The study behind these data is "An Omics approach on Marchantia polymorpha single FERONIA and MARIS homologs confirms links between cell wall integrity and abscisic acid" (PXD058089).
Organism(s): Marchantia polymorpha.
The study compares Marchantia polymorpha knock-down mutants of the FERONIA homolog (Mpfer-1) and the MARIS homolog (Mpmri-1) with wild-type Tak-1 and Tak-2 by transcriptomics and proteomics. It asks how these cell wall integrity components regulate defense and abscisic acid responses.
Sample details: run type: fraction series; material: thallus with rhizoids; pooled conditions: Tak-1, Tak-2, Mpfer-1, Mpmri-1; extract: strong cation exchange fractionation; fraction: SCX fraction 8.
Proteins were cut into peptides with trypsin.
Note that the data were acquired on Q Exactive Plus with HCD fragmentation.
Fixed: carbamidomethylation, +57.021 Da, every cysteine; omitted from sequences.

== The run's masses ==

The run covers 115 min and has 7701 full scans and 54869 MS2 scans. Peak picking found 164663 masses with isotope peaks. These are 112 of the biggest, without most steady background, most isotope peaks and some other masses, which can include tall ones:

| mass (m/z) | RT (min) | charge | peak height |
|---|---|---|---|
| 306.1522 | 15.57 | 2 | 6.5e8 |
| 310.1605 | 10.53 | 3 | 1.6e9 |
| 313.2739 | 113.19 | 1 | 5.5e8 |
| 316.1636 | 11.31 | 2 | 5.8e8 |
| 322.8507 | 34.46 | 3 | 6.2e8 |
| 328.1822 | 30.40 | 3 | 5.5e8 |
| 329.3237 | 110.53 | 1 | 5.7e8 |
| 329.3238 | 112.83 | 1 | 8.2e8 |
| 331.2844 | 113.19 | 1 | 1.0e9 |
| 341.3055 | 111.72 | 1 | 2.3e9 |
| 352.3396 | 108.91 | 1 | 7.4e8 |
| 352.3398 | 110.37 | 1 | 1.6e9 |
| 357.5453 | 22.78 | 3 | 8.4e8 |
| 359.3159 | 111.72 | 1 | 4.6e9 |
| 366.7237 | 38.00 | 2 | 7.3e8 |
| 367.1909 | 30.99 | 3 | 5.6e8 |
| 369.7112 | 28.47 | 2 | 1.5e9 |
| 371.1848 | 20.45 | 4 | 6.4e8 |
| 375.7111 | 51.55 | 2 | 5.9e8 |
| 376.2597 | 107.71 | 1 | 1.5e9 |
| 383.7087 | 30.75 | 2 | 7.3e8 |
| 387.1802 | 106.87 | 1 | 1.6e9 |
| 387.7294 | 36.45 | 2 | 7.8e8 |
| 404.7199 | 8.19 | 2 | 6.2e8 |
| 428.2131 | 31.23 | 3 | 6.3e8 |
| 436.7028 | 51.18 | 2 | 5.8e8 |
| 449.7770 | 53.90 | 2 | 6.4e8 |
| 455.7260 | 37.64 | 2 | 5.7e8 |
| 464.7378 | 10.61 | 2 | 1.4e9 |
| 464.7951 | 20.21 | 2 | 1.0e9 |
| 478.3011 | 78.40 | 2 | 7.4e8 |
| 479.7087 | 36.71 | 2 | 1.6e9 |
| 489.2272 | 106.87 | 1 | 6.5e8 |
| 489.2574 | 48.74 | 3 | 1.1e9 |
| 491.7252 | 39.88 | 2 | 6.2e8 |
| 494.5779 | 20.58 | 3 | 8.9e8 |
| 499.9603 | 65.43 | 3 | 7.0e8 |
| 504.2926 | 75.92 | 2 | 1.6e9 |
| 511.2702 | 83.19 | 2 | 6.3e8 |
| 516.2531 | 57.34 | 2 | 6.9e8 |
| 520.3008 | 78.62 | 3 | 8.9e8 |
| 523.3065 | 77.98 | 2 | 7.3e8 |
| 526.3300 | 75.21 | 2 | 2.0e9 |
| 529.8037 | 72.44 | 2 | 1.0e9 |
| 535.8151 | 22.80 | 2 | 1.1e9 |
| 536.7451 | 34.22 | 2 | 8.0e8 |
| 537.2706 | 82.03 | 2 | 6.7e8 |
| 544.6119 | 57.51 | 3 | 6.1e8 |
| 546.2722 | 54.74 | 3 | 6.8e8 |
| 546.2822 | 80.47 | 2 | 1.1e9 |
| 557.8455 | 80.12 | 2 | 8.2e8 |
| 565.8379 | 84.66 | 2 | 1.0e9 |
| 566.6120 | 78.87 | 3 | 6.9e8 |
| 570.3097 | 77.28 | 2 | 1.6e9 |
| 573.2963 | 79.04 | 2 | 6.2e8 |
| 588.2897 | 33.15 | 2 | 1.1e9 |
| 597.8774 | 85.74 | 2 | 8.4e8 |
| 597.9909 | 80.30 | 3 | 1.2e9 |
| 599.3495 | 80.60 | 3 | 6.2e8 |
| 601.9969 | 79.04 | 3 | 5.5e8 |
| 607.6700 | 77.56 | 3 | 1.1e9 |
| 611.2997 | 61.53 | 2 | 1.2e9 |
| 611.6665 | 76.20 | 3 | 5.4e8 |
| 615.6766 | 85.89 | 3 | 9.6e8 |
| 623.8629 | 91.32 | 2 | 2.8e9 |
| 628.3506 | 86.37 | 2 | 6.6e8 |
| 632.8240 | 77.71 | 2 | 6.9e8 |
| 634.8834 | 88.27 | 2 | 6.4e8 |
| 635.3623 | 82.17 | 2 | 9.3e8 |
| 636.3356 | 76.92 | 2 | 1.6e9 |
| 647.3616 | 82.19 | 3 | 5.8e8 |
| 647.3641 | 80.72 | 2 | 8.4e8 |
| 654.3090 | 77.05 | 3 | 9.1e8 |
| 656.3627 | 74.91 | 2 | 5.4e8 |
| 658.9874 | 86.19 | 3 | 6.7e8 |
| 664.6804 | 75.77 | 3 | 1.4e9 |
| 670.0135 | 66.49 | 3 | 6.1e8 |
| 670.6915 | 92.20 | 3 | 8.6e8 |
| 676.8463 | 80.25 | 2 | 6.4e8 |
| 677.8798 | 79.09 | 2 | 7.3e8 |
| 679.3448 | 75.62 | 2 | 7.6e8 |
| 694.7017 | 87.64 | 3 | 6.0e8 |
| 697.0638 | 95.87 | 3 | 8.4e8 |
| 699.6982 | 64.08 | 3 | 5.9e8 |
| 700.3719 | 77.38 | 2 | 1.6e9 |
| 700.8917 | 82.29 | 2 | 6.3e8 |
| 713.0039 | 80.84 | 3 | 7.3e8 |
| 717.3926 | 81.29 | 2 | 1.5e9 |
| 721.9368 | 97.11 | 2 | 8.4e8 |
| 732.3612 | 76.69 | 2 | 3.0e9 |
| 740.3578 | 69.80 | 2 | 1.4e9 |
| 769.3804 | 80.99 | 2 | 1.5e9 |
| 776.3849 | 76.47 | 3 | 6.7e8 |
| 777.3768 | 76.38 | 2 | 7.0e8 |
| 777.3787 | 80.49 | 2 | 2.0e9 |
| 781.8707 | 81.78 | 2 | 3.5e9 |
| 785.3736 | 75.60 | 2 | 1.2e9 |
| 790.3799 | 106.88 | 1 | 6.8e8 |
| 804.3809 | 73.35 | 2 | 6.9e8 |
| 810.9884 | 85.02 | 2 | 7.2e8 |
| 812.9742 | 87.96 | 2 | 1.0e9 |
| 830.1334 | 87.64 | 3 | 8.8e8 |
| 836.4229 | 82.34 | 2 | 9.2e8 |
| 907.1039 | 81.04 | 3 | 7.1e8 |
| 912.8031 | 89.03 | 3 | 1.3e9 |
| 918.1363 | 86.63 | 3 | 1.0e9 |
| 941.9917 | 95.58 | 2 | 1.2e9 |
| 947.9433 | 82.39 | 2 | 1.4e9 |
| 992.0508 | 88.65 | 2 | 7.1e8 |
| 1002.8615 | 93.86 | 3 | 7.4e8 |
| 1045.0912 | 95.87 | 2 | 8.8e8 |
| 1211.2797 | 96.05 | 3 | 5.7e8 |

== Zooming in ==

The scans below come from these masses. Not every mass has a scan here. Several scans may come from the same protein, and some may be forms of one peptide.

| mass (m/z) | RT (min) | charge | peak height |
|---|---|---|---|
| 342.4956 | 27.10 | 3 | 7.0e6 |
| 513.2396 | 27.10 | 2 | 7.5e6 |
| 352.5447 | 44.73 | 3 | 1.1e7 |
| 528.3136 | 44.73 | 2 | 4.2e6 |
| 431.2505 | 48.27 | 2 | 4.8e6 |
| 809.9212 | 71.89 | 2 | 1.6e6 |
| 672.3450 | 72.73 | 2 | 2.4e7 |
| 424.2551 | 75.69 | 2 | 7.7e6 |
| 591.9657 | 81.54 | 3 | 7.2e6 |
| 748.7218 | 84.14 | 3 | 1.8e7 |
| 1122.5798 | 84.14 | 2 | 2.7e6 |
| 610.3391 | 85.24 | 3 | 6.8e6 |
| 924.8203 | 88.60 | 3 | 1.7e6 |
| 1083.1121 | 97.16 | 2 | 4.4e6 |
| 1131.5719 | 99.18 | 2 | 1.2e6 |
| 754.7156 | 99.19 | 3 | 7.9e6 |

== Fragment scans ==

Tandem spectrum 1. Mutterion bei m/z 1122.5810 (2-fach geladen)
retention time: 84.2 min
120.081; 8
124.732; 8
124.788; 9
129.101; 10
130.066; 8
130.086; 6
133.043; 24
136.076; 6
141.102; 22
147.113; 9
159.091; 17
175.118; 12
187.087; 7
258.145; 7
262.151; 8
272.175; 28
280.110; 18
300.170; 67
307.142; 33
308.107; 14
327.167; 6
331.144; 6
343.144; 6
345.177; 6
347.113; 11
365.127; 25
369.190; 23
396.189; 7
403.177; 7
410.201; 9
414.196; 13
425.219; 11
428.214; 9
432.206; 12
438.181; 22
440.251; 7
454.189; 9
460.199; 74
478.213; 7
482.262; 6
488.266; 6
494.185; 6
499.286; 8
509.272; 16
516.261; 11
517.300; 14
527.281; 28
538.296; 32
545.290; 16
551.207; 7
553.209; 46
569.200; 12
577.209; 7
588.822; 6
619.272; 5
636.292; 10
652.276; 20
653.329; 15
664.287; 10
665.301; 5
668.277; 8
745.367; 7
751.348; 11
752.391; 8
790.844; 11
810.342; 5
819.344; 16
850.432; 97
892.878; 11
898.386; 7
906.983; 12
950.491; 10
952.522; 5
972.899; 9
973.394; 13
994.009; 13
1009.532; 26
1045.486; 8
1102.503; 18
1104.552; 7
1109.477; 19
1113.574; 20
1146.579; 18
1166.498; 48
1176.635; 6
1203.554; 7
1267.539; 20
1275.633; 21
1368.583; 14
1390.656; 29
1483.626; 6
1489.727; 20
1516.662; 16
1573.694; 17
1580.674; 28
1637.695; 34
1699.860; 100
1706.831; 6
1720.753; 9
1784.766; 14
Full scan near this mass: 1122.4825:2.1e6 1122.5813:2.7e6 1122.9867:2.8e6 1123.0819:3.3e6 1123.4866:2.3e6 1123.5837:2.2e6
Peak labels:
immonium Y: 136.076
y1: 175.118
b3: 258.145
y2: 262.151
b4-H2O: 327.167
b4: 345.177
b5-H2O: 414.196
y3: 425.219
b5: 432.206
a6: 517.300
b6-H2O: 527.281
y4: 538.296
b6: 545.290
y5-NH3: 636.292
y5: 653.329
y13 2+: 745.367
y6: 752.391
y15 2+: 850.432
y16 2+: 906.983
y17 2+: 950.491
y8: 952.522
y18 2+: 994.009
y9: 1009.532
p-H2O 2+: 1113.574
y10: 1146.579
y11: 1275.633
y12: 1390.656
y13: 1489.727
y15: 1699.860
Best match: TGVSSLPIVDEHGSLVDIYSR
Match probability: 0.99
From: CBS domain-containing protein (Mp_7g16670, A0AAF6C0F8)
Likely co-fragmented peptide: IWCFGPDTTGPNMVVDM(+15.99)CK [z=2] - y1 147.113, b2 300.170, y2 307.142, b3 460.199, b5 664.287, y5 668.277, y7 898.386, y9 1109.477, y10 1166.498, y11 1267.539, y13 1483.626, y14 1580.674, y15 1637.695, y16 1784.766

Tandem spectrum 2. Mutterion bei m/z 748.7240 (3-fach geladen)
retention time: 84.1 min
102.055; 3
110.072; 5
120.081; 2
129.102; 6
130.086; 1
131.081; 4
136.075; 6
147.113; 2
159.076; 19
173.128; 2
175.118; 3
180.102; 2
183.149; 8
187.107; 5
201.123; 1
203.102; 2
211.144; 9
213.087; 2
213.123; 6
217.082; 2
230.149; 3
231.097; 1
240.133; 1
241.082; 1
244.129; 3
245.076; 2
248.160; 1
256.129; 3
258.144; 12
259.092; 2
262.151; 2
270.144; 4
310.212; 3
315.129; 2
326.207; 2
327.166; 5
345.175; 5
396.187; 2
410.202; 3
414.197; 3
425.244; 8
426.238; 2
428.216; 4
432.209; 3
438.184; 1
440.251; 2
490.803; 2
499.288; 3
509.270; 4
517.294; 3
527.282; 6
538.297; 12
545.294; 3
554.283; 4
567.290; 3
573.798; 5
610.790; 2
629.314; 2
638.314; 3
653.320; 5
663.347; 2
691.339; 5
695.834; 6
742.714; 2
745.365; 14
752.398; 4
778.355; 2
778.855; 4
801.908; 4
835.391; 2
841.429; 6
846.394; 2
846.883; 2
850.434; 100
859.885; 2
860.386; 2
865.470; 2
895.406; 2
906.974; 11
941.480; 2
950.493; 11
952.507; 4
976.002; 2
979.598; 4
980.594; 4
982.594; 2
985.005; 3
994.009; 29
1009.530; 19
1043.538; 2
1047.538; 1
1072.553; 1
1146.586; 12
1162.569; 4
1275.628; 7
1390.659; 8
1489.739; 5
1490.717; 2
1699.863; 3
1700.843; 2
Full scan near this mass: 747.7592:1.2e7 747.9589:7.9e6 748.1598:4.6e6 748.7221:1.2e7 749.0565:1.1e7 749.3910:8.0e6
The same neutral mass as scan 1, at another charge and at about the same time. The peaks in common include that scan's y12, y13, y13 2+, y15, y15 2+, y16 2+, y17 2+ and y18 2+.
Peak labels:
immonium E: 102.055
immonium H: 110.072
a2: 131.081
immonium Y: 136.075
b2: 159.076
int. SL-CO: 173.128
y1: 175.118
int. LP-CO: 183.149
int. VS: 187.107
int. SL: 201.123
int. LP: 211.144
int. DE-CO: 217.082
a3: 230.149
b3-H2O: 240.133
int. GVS: 244.129
int. DE: 245.076
b3: 258.144
y2: 262.151
int. PIV: 310.212
y5 2+: 327.166
b4: 345.175
b5-H2O: 414.197
b5: 432.209
a6: 517.294
b6-H2O: 527.282
y4: 538.297
b6: 545.294
int. PIVDE: 554.283
y10 2+: 573.798
y11-H2O 2+: 629.314
y11 2+: 638.314
y5: 653.320
int. PIVDEH: 691.339
y12 2+: 695.834
p-H2O 3+: 742.714
y13 2+: 745.365
y6: 752.398
y14 2+: 801.908
y15-H2O 2+: 841.429
y15 2+: 850.434
y7: 865.470
y16 2+: 906.974
y17-H2O 2+: 941.480
y17 2+: 950.493
y8: 952.507
y18-H2O 2+: 985.005
y18 2+: 994.009
y9: 1009.530
y19 2+: 1043.538
y10: 1146.586
y11: 1275.628
y12: 1390.659
y13: 1489.739
y15: 1699.863
Best match: TGVSSLPIVDEHGSLVDIYSR
Match probability: 0.99
From: CBS domain-containing protein (Mp_7g16670, A0AAF6C0F8)

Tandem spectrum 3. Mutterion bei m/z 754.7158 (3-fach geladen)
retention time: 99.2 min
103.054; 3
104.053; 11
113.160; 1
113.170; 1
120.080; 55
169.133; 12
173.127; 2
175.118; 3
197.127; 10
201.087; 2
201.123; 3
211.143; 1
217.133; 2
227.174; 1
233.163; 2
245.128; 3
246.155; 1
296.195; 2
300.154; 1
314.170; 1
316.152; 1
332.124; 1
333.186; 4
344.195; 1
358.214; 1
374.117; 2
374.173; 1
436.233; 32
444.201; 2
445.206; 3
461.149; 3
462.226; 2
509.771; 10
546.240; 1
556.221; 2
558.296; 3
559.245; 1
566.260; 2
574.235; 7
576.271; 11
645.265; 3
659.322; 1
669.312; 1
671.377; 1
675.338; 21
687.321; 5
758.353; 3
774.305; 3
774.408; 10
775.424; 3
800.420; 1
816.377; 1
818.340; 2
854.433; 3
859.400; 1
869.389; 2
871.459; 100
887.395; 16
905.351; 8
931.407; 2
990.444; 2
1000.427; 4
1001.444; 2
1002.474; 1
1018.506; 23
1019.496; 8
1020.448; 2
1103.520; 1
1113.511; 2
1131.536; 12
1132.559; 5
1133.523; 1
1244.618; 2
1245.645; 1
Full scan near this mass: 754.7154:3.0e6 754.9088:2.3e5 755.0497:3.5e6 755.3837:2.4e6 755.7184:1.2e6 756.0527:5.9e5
Peak labels:
immonium M: 104.053
immonium F: 120.080
int. PV-CO: 169.133
a2: 173.127
y1: 175.118
int. PV: 197.127
int. AE: 201.087
b2: 201.123
int. FP-CO: 217.133
int. LL: 227.174
int. FP: 245.128
y2: 246.155
int. PVV: 296.195
int. EIA: 314.170
b3: 316.152
int. AEM: 332.124
y3: 333.186
int. FPV: 344.195
int. MLL: 358.214
int. DEE: 374.117
int. EML: 374.173
y8 2+: 436.233
y4-NH3: 445.206
int. SDEE: 461.149
y4: 462.226
y9 2+: 509.771
a5: 546.240
b5-H2O: 556.221
y5-NH3: 559.245
b5: 574.235
y5: 576.271
a6: 659.322
b6-H2O: 669.312
y6: 675.338
b6: 687.321
b7: 758.353
y7: 774.408
y8-NH3: 854.433
a8: 859.400
b8-H2O: 869.389
y8: 871.459
b8: 887.395
b9-H2O: 1000.427
b10-H2O: 1113.511
Best match: ISDEEIAEMLLFPVVNESAR
Match probability: 0.99
From: Uncharacterized protein (AXG93_3217s1810, A0A176VXP9)

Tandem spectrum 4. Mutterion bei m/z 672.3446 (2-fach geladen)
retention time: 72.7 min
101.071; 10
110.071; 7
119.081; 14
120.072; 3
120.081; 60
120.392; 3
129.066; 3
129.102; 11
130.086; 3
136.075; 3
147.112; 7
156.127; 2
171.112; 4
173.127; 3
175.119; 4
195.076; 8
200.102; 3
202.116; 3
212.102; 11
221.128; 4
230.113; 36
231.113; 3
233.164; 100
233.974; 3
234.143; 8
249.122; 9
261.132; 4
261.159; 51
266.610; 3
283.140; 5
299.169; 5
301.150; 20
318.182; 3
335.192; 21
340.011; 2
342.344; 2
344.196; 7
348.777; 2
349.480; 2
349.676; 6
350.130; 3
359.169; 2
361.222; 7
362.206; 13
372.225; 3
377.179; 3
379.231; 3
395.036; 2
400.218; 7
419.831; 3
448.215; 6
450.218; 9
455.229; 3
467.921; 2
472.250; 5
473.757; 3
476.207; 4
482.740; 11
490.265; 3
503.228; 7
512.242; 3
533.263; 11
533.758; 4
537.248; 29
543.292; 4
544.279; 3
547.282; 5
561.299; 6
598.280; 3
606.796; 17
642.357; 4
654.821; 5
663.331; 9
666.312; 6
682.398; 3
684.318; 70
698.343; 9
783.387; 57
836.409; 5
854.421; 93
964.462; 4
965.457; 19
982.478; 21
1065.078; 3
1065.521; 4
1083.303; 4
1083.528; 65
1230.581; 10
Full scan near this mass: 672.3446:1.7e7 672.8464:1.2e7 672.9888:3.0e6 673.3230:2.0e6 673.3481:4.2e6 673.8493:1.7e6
Peak labels:
immonium Q: 101.071
immonium F: 120.081
y1-H2O: 129.102
y1-NH3: 130.086
y1: 147.112
int. AV: 171.112
int. QA: 200.102
int. TQ-CO: 202.116
int. TQ-H2O: 212.102
int. FT-CO: 221.128
int. TQ: 230.113
int. FT-H2O: 231.113
a2: 233.164
y2: 234.143
int. FT: 249.122
b2: 261.159
int. TQA-H2O: 283.140
int. QAV: 299.169
int. TQA: 301.150
int. AVF: 318.182
y3: 335.192
b3-H2O: 344.196
int. FTQ-H2O: 359.169
b3: 362.206
int. FTQ: 377.179
int. TQAV: 400.218
int. FTQA: 448.215
y4: 450.218
b4-H2O: 472.250
y9-H2O 2+: 482.740
b4: 490.265
y10-H2O 2+: 533.263
y10-NH3 2+: 533.758
y5: 537.248
b5-H2O: 543.292
b5-NH3: 544.279
b5: 561.299
y11-H2O 2+: 606.796
b6-H2O: 642.357
y6-H2O: 666.312
y6: 684.318
y7: 783.387
y8-H2O: 836.409
y8: 854.421
y9-H2O: 964.462
y9-NH3: 965.457
y9: 982.478
y10-H2O: 1065.521
y10: 1083.528
Best match: LFTQAVFSDTSK
Match probability: 0.99
From: Uncharacterized protein (AXG93_3217s1810, A0A176VXP9)

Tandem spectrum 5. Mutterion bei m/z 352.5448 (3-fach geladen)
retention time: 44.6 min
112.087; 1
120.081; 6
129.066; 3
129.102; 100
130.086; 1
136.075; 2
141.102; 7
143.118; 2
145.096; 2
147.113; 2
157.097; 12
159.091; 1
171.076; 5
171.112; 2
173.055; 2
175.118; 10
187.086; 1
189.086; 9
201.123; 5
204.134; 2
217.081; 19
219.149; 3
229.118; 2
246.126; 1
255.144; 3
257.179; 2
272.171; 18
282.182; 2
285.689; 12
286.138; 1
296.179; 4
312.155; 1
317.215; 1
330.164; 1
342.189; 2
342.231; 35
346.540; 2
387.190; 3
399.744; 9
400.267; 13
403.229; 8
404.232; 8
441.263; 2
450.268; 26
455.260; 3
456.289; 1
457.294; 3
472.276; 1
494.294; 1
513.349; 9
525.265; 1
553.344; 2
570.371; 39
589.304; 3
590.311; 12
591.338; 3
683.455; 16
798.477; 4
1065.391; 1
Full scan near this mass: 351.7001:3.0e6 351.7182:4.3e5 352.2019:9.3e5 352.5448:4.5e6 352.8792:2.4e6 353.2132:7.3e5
Peak labels:
immonium R-NH3: 112.087
a2: 129.102
int. LG-CO: 143.118
b2: 157.097
int. LG: 171.112
y1: 175.118
int. TD-CO: 189.086
int. VT: 201.123
int. TD: 217.081
int. DL: 229.118
y2-NH3: 255.144
y4 2+: 257.179
y2: 272.171
y5 2+: 285.689
int. DLG: 286.138
int. TDL-H2O: 312.155
int. TDL: 330.164
y6 2+: 342.231
p-H2O 3+: 346.540
int. TDLG: 387.190
y7 2+: 399.744
y3: 400.267
y8 2+: 450.268
y4: 513.349
b6-H2O: 525.265
y5-NH3: 553.344
y5: 570.371
y6: 683.455
y7: 798.477
Best match: GVTDLGLKPR
Match probability: 0.99
From: Uncharacterized protein (AXG93_3217s1810, A0A176VXP9)

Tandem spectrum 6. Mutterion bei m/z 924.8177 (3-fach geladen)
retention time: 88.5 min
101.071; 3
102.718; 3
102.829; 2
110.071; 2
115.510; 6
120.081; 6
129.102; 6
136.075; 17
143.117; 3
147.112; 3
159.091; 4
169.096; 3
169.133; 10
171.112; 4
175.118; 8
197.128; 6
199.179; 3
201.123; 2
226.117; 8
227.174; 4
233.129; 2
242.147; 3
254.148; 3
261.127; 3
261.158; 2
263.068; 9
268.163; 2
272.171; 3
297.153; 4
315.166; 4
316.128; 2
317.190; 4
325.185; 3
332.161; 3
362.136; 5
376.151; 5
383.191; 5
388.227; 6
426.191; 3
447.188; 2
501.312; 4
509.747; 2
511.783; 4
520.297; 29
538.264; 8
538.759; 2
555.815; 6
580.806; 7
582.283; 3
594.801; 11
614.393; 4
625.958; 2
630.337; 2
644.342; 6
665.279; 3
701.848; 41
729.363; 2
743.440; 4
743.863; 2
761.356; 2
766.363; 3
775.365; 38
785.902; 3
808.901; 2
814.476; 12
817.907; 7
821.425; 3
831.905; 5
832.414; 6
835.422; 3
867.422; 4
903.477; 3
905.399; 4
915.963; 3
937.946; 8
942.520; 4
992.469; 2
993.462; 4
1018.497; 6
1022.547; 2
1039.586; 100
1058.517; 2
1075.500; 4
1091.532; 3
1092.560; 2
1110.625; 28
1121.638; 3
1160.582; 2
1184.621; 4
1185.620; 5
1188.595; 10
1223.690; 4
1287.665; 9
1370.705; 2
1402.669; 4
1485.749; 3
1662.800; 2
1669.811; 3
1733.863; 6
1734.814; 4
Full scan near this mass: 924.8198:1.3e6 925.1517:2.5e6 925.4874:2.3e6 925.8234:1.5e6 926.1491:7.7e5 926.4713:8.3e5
Peak labels:
immonium Q: 101.071
immonium H: 110.071
int. LG-CO: 143.117
int. AP: 169.096
a2: 169.133
int. LG: 171.112
y1: 175.118
b2: 197.128
int. LL-CO: 199.179
int. PQ: 226.117
int. LL: 227.174
int. M(+15.99)I-CO: 233.129
b3: 254.148
int. M(+15.99)I: 261.127
int. DM(+15.99): 263.068
int. APQ: 297.153
y3: 317.190
b4: 325.185
int. M(+15.99)IA: 332.161
int. VDM(+15.99): 362.136
int. DM(+15.99)I: 376.151
y4: 388.227
int. DM(+15.99)IA: 447.188
y5: 501.312
b10 2+: 509.747
y10-NH3 2+: 511.783
y10 2+: 520.297
b11 2+: 538.264
y11 2+: 555.815
b6: 582.283
b12 2+: 594.801
y6: 614.393
b13 2+: 644.342
b14 2+: 701.848
y7: 743.440
b15-H2O 2+: 766.363
b15 2+: 775.365
y8: 814.476
b16 2+: 831.905
b16 2+ isotope: 832.414
b17 2+: 867.422
p-CH4SO 3+: 903.477
b9: 905.399
b18 2+: 915.963
y9: 942.520
b10: 1018.497
y10-NH3: 1022.547
y10: 1039.586
b11: 1075.500
y11: 1110.625
y22 2+: 1160.582
b12: 1188.595
y12: 1223.690
b13: 1287.665
b14: 1402.669
y14: 1485.749
b16: 1662.800
b17: 1733.863
Best match: PVGAQEGHELGLVDM(+15.99)IAPQAELLAAAR
Match probability: 0.99
From: Uncharacterized protein (AXG93_3217s1810, A0A176VXP9)

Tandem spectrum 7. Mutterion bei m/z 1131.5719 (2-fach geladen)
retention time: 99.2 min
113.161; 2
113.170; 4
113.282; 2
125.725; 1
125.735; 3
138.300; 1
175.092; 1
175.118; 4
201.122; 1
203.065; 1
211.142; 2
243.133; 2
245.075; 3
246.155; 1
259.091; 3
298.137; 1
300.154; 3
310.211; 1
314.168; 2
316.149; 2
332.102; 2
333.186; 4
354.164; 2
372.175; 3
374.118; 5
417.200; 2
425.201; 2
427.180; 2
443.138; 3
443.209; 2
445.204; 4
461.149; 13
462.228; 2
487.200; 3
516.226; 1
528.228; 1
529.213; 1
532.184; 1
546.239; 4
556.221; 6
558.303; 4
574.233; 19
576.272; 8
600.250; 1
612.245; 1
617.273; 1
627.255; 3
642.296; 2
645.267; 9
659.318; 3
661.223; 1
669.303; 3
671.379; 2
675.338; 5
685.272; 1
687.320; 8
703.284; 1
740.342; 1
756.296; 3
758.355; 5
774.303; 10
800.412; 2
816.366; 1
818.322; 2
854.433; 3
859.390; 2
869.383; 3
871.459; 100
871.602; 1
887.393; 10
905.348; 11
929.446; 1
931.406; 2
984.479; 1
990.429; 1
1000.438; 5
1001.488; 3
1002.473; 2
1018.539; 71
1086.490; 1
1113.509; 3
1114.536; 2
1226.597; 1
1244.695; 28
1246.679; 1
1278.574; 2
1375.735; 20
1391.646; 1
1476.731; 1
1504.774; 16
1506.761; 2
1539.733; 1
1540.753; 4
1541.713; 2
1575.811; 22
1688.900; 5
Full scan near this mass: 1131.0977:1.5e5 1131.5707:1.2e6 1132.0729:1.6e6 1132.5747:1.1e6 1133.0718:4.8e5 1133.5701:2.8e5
The same neutral mass as scan 3, in a different charge state and at about the same time. Recurring here: scan 3's b8, y1, y2, y3, y4, y5, y6 and y8.
Peak labels:
y1: 175.118
b2: 201.122
int. SD: 203.065
int. EI: 243.133
int. DE: 245.075
y2: 246.155
int. EE: 259.091
b3-H2O: 298.137
int. EIA: 314.168
b3: 316.149
y3: 333.186
int. EEI-H2O: 354.164
int. EEI: 372.175
int. DEE: 374.118
b4-H2O: 427.180
int. EEIA: 443.209
y4-NH3: 445.204
int. SDEE: 461.149
y4: 462.228
int. DEEI: 487.200
a5: 546.239
b5-H2O: 556.221
b5: 574.233
y5: 576.272
a6: 659.318
b6-H2O: 669.303
y6: 675.338
b6: 687.320
b7-H2O: 740.342
b7: 758.355
y8-NH3: 854.433
b8-H2O: 869.383
y8: 871.459
b8: 887.393
b10-H2O: 1113.509
b11-H2O: 1226.597
y11: 1244.695
y12: 1375.735
y13: 1504.774
y14: 1575.811
y15: 1688.900
Best match: ISDEEIAEMLLFPVVNESAR
Match probability: 0.99
From: Uncharacterized protein (AXG93_3217s1810, A0A176VXP9)

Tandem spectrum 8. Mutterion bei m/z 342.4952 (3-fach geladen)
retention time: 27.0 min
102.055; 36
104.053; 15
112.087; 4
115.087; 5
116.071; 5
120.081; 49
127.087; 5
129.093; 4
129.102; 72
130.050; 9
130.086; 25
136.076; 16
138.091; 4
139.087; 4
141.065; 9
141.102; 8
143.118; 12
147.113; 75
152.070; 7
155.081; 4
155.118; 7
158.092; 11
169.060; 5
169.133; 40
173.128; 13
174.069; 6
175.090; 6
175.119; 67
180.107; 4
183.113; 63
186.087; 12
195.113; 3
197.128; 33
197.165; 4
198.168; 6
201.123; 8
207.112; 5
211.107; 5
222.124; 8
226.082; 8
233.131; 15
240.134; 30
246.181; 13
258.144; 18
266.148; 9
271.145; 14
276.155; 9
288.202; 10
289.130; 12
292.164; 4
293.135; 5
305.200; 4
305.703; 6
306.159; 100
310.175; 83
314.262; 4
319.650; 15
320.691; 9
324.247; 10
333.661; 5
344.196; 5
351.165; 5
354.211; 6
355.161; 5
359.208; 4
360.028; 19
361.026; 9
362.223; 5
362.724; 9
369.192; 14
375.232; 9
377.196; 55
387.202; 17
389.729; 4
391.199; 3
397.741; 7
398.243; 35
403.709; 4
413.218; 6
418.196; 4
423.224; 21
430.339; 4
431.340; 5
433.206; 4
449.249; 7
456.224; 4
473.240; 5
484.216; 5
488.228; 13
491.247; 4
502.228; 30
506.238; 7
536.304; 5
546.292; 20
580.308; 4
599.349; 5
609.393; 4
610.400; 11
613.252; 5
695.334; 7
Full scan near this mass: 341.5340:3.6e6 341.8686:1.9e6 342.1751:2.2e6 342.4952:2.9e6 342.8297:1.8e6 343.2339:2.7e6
Peak labels:
a1: 102.055
immonium M: 104.053
immonium R-NH3: 112.087
immonium F: 120.081
y1-NH3: 158.092
y1: 175.119
b2-H2O: 240.134
b2: 258.144
y2-NH3: 289.130
y2: 306.159
y3: 377.196
b3-H2O: 387.202
int. KFD: 391.199
y4-H2O: 488.228
b4-H2O: 502.228
y4: 506.238
Best match: EKFDEAMR
Match probability: 0.99
From: Uncharacterized protein (AXG93_3217s1810, A0A176VXP9)

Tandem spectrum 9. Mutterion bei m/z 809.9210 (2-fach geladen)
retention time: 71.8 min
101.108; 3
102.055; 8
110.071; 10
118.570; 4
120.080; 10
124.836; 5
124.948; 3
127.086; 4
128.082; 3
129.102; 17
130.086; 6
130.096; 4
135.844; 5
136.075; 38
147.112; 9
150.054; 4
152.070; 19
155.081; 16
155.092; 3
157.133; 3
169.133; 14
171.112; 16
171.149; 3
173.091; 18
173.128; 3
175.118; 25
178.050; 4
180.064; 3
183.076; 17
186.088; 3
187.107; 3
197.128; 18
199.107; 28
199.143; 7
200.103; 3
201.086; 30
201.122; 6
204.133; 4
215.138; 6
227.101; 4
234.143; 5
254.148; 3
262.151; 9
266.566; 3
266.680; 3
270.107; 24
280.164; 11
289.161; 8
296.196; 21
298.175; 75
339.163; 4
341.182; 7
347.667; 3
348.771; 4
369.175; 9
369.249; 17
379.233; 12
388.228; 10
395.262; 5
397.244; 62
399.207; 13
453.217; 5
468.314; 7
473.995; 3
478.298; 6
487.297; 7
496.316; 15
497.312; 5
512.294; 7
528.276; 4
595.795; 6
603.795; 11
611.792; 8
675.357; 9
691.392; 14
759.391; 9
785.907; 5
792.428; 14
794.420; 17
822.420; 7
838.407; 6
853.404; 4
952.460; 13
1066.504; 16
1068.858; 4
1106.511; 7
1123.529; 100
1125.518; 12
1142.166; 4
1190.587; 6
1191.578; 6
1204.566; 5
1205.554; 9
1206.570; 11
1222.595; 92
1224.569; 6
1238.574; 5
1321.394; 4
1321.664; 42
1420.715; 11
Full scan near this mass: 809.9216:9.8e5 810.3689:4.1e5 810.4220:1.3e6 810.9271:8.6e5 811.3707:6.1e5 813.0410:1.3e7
Peak labels:
immonium F: 120.080
int. PV-CO: 169.133
a2: 171.112
int. VV-CO: 171.149
y1: 175.118
int. PV: 197.128
b2: 199.107
int. VV: 199.143
b3-H2O: 280.164
y2: 289.161
int. PVV: 296.196
b3: 298.175
a4: 369.249
b4-H2O: 379.233
y3: 388.228
int. PVVV: 395.262
b4: 397.244
a5: 468.314
b5-H2O: 478.298
y4: 487.297
b5: 496.316
y6: 691.392
y14 2+: 759.391
y7: 792.428
y8: 952.460
y9: 1066.504
y10-NH3: 1106.511
y10: 1123.529
y11: 1222.595
y12: 1321.664
Best match: TPVVVGNCTGFVVNR
Match probability: 0.99
From: Uncharacterized protein (AXG93_3217s1810, A0A176VXP9)

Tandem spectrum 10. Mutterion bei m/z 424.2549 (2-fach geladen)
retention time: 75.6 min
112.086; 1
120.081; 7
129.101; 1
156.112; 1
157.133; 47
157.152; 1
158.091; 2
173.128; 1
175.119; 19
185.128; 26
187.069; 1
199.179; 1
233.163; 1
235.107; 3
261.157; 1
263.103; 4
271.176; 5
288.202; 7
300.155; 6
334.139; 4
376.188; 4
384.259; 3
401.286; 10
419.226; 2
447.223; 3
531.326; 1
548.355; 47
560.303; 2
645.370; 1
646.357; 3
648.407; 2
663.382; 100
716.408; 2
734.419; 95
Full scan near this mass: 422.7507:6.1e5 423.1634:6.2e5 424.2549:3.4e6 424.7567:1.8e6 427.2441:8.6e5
Peak labels:
immonium R-NH3: 112.086
immonium F: 120.081
a2: 157.133
y1-NH3: 158.091
y1: 175.119
b2: 185.128
int. AD: 187.069
int. FL-CO: 233.163
int. DF-CO: 235.107
int. FL: 261.157
int. DF: 263.103
y2-NH3: 271.176
y2: 288.202
b3: 300.155
int. ADF: 334.139
int. DFL: 376.188
y3-NH3: 384.259
y3: 401.286
a4: 419.226
b4: 447.223
y4-NH3: 531.326
y4: 548.355
b5: 560.303
y5-H2O: 645.370
y5-NH3: 646.357
y5: 663.382
y6-H2O: 716.408
y6: 734.419
Best match: IADFLLR
Match probability: 0.99
From: CBS domain-containing protein (Mp_7g16670, A0AAF6C0F8)

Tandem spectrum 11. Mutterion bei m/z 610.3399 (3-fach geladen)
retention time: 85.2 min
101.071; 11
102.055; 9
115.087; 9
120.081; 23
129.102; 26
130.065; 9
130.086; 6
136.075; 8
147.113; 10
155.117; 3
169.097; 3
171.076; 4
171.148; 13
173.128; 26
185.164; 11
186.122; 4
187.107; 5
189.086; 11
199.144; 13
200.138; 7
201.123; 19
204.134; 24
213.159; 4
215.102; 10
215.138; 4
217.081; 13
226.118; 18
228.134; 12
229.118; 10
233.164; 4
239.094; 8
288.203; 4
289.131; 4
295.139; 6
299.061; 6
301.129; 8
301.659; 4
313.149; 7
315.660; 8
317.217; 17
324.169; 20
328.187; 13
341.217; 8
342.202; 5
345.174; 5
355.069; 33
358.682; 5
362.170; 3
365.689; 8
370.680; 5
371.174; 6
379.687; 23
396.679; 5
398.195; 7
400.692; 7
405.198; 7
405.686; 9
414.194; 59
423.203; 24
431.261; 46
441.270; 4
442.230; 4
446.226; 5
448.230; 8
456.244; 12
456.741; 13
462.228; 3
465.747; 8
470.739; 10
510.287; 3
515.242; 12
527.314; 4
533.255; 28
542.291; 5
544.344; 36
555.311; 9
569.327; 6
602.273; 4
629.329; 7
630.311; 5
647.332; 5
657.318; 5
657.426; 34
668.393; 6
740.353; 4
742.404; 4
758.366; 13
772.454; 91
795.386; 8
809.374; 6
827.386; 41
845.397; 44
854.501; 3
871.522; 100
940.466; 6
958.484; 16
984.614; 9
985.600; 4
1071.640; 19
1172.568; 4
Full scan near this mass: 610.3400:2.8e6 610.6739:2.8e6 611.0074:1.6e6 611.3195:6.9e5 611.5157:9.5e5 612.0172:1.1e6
Peak labels:
immonium Q: 101.071
y1-H2O: 129.102
y1-NH3: 130.086
y1: 147.113
int. SI-CO: 173.128
int. IV-CO: 185.164
y2-H2O: 186.122
y2-NH3: 187.107
a2: 189.086
int. IN-CO: 200.138
int. SI: 201.123
y2: 204.134
int. IV: 213.159
b4-NH3 2+: 215.102
b2: 217.081
int. PQ: 226.118
int. IN: 228.134
int. DL: 229.118
int. SPQ-H2O: 295.139
int. SPQ: 313.149
b6 2+: 315.660
y3: 317.217
int. IVD: 328.187
int. LIN: 341.217
int. DLI: 342.202
b3: 345.174
b7-H2O 2+: 370.680
b7-NH3 2+: 371.174
b7 2+: 379.687
b8-H2O 2+: 414.194
b8 2+: 423.203
y4: 431.261
int. IVDL: 441.270
b4: 446.226
int. DLIN: 456.244
b9-H2O 2+: 470.739
b5-H2O: 515.242
y5-NH3: 527.314
b5: 533.255
y5: 544.344
b6: 630.311
y6: 657.426
b7-H2O: 740.353
b7: 758.366
y7: 772.454
b8-H2O: 827.386
b8: 845.397
y8-NH3: 854.501
y8: 871.522
b9-H2O: 940.466
b9: 958.484
y9: 984.614
y10: 1071.640
b11: 1172.568
Best match: TDKTSPQSIVDLINLGK
Match probability: 0.99
From: Uncharacterized protein (AXG93_3217s1810, A0A176VXP9)

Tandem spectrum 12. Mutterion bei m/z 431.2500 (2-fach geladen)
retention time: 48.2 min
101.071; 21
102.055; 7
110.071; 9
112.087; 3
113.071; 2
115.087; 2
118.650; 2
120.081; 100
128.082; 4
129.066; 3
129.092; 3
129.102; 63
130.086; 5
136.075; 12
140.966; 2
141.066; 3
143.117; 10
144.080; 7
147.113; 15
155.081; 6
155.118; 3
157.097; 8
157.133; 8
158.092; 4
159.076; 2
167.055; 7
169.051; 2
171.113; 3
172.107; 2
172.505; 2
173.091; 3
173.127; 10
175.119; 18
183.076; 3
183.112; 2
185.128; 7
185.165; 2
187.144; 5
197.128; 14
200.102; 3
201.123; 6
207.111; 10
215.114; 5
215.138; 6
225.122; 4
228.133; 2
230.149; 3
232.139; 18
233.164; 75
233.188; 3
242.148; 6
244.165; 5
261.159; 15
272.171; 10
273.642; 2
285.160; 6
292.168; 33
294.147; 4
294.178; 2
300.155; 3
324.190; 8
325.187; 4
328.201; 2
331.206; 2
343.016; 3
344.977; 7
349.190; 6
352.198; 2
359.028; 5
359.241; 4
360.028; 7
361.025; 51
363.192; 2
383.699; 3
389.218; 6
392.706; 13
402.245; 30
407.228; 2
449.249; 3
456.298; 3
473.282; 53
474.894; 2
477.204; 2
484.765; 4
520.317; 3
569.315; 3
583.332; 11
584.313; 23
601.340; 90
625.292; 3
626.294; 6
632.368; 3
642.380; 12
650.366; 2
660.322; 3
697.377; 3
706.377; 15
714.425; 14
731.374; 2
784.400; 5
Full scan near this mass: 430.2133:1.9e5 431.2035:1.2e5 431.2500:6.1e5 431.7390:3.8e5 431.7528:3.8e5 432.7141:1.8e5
Peak labels:
immonium Q: 101.071
immonium R-NH3: 112.087
immonium F: 120.081
int. AG: 129.066
int. GL-CO: 143.117
y1-NH3: 158.092
int. GL: 171.113
int. QA-CO: 172.107
y1: 175.119
int. QA: 200.102
y2-NH3: 215.114
int. GLG: 228.133
y2: 232.139
a2: 233.164
int. LQ: 242.148
b2: 261.159
y3-NH3: 328.201
b3: 389.218
y4: 402.245
y5: 473.282
y6-NH3: 584.313
y6: 601.340
y7: 714.425
Best match: FLQAGLGR
Match probability: 0.99
From: Uncharacterized protein (AXG93_3217s1810, A0A176VXP9)

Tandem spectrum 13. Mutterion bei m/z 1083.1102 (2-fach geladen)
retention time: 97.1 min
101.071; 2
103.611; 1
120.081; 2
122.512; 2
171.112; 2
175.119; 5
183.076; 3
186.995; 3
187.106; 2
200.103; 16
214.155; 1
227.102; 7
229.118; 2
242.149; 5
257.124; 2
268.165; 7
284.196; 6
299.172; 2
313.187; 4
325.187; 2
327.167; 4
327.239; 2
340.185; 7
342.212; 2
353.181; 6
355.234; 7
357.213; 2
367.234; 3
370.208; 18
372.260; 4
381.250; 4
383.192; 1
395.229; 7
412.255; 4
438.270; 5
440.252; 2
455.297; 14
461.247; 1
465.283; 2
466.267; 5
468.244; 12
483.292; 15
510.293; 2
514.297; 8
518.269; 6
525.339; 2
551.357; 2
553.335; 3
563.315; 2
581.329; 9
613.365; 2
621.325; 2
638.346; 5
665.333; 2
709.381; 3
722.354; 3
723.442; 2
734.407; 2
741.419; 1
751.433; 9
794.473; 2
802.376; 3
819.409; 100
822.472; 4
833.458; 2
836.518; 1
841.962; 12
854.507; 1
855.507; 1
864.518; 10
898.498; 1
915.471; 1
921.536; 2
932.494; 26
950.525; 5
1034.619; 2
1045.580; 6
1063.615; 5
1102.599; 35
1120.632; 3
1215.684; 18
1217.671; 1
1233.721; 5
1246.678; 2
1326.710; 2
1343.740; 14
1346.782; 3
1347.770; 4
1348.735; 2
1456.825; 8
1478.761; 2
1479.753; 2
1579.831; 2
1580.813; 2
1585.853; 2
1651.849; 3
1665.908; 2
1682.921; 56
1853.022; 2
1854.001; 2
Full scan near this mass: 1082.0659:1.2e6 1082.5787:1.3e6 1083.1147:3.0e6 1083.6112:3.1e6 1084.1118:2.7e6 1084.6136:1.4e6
Peak labels:
immonium Q: 101.071
immonium F: 120.081
int. LG: 171.112
y1: 175.119
b2-NH3: 183.076
b2: 200.103
int. QL-CO: 214.155
int. PE: 227.102
int. QL: 242.149
int. GLP: 268.165
int. LGL: 284.196
int. QLG: 299.172
b3: 313.187
int. LPE: 340.185
a4: 342.212
b4-NH3: 353.181
int. LQL: 355.234
b4: 370.208
int. LGLP: 381.250
int. QLGL: 412.255
a5: 455.297
y4: 461.247
b5-H2O: 465.283
b5-NH3: 466.267
int. PELQ: 468.244
b5: 483.292
y5: 518.269
b6-NH3: 563.315
int. PELQL: 581.329
int. PELQLG: 638.346
y6: 665.333
b7: 709.381
y7: 722.354
a8: 794.473
y8-NH3: 802.376
y8: 819.409
b8: 822.472
y16-NH3 2+: 833.458
y16 2+: 841.962
y17 2+: 898.498
y9-NH3: 915.471
y9: 932.494
b9: 950.525
y10: 1045.580
b10: 1063.615
y11: 1102.599
b11: 1120.632
y12: 1215.684
b12: 1233.721
y13-NH3: 1326.710
y13: 1343.740
y14: 1456.825
y15: 1585.853
y16-NH3: 1665.908
y16: 1682.921
y18: 1853.022
Best match: AQLGLPELQLGIIPGFGGTQR
Match probability: 0.99
From: Uncharacterized protein (AXG93_3217s1810, A0A176VXP9)

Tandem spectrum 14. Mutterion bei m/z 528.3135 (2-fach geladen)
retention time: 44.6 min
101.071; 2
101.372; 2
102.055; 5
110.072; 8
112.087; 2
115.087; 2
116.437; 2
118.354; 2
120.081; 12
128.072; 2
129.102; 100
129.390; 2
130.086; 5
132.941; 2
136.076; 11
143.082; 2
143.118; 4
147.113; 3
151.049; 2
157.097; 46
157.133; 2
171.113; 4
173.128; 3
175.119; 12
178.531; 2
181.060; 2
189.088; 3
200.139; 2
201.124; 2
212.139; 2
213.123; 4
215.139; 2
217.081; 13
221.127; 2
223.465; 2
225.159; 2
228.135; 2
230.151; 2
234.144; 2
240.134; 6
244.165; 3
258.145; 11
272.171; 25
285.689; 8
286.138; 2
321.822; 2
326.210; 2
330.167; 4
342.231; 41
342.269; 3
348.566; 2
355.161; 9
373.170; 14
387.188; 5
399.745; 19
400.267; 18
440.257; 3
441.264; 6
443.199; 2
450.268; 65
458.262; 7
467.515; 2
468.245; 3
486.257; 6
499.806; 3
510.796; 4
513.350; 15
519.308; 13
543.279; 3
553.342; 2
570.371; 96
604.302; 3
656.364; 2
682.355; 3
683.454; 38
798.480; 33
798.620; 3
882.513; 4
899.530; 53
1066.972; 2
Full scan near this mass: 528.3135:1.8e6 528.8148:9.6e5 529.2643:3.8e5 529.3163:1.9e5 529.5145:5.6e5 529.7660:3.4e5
The same neutral mass as scan 5, in a different charge state and at about the same time. Shared peaks include scan 5's y4, y5, y5 2+, y6, y6 2+, y7, y7 2+ and y8 2+.
Peak labels:
immonium R-NH3: 112.087
a2: 129.102
int. LG-CO: 143.118
b2: 157.097
int. LG: 171.113
int. VT-CO: 173.128
y1: 175.119
int. TD-CO: 189.088
int. VT: 201.124
int. TD: 217.081
a3: 230.151
b3-H2O: 240.134
b3: 258.145
y2: 272.171
y5 2+: 285.689
int. DLG: 286.138
int. TDL: 330.167
y6 2+: 342.231
b4-H2O: 355.161
b4: 373.170
int. TDLG: 387.188
y7 2+: 399.745
y3: 400.267
y8 2+: 450.268
a5: 458.262
b5-H2O: 468.245
b5: 486.257
y9 2+: 499.806
y4: 513.350
p-H2O 2+: 519.308
b6: 543.279
y5-NH3: 553.342
y5: 570.371
b7: 656.364
y6: 683.454
y7: 798.480
y8: 899.530
Best match: GVTDLGLKPR
Match probability: 0.99
From: Uncharacterized protein (AXG93_3217s1810, A0A176VXP9)

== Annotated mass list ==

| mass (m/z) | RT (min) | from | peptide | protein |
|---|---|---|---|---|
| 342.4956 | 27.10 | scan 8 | EKFDEAMR | Uncharacterized protein (A0A176VXP9) |
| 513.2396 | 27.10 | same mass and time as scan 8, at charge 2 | EKFDEAMR | Uncharacterized protein (A0A176VXP9) |
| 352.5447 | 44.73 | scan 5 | GVTDLGLKPR | Uncharacterized protein (A0A176VXP9) |
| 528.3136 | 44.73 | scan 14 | GVTDLGLKPR | Uncharacterized protein (A0A176VXP9) |
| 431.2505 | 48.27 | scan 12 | FLQAGLGR | Uncharacterized protein (A0A176VXP9) |
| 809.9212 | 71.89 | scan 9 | TPVVVGNCTGFVVNR | Uncharacterized protein (A0A176VXP9) |
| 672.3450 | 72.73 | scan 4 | LFTQAVFSDTSK | Uncharacterized protein (A0A176VXP9) |
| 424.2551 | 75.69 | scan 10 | IADFLLR | CBS domain-containing protein (A0AAF6C0F8) |
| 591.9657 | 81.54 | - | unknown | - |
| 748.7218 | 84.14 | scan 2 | TGVSSLPIVDEHGSLVDIYSR | CBS domain-containing protein (A0AAF6C0F8) |
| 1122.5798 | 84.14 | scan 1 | TGVSSLPIVDEHGSLVDIYSR | CBS domain-containing protein (A0AAF6C0F8) |
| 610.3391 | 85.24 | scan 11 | TDKTSPQSIVDLINLGK | Uncharacterized protein (A0A176VXP9) |
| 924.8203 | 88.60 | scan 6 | PVGAQEGHELGLVDM(+15.99)IAPQAELLAAAR | Uncharacterized protein (A0A176VXP9) |
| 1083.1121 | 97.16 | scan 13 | AQLGLPELQLGIIPGFGGTQR | Uncharacterized protein (A0A176VXP9) |
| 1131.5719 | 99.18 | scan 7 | ISDEEIAEMLLFPVVNESAR | Uncharacterized protein (A0A176VXP9) |
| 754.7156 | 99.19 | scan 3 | ISDEEIAEMLLFPVVNESAR | Uncharacterized protein (A0A176VXP9) |

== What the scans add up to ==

- Scans 1, 2 and 10: 2 peptides of CBS domain-containing protein (Mp_7g16670, A0AAF6C0F8). These scans cover residues 175-181 and 396-416 of its 512 residues.
- Scans 3, 4, 5, 6, 7, 8, 9, 11, 12, 13 and 14: 9 peptides of Uncharacterized protein (AXG93_3217s1810, A0A176VXP9). These scans cover residues 37-44, 128-148, 167-193, 268-279, 296-305, 342-349, 460-476, 481-495 and 617-636 of its 817 residues.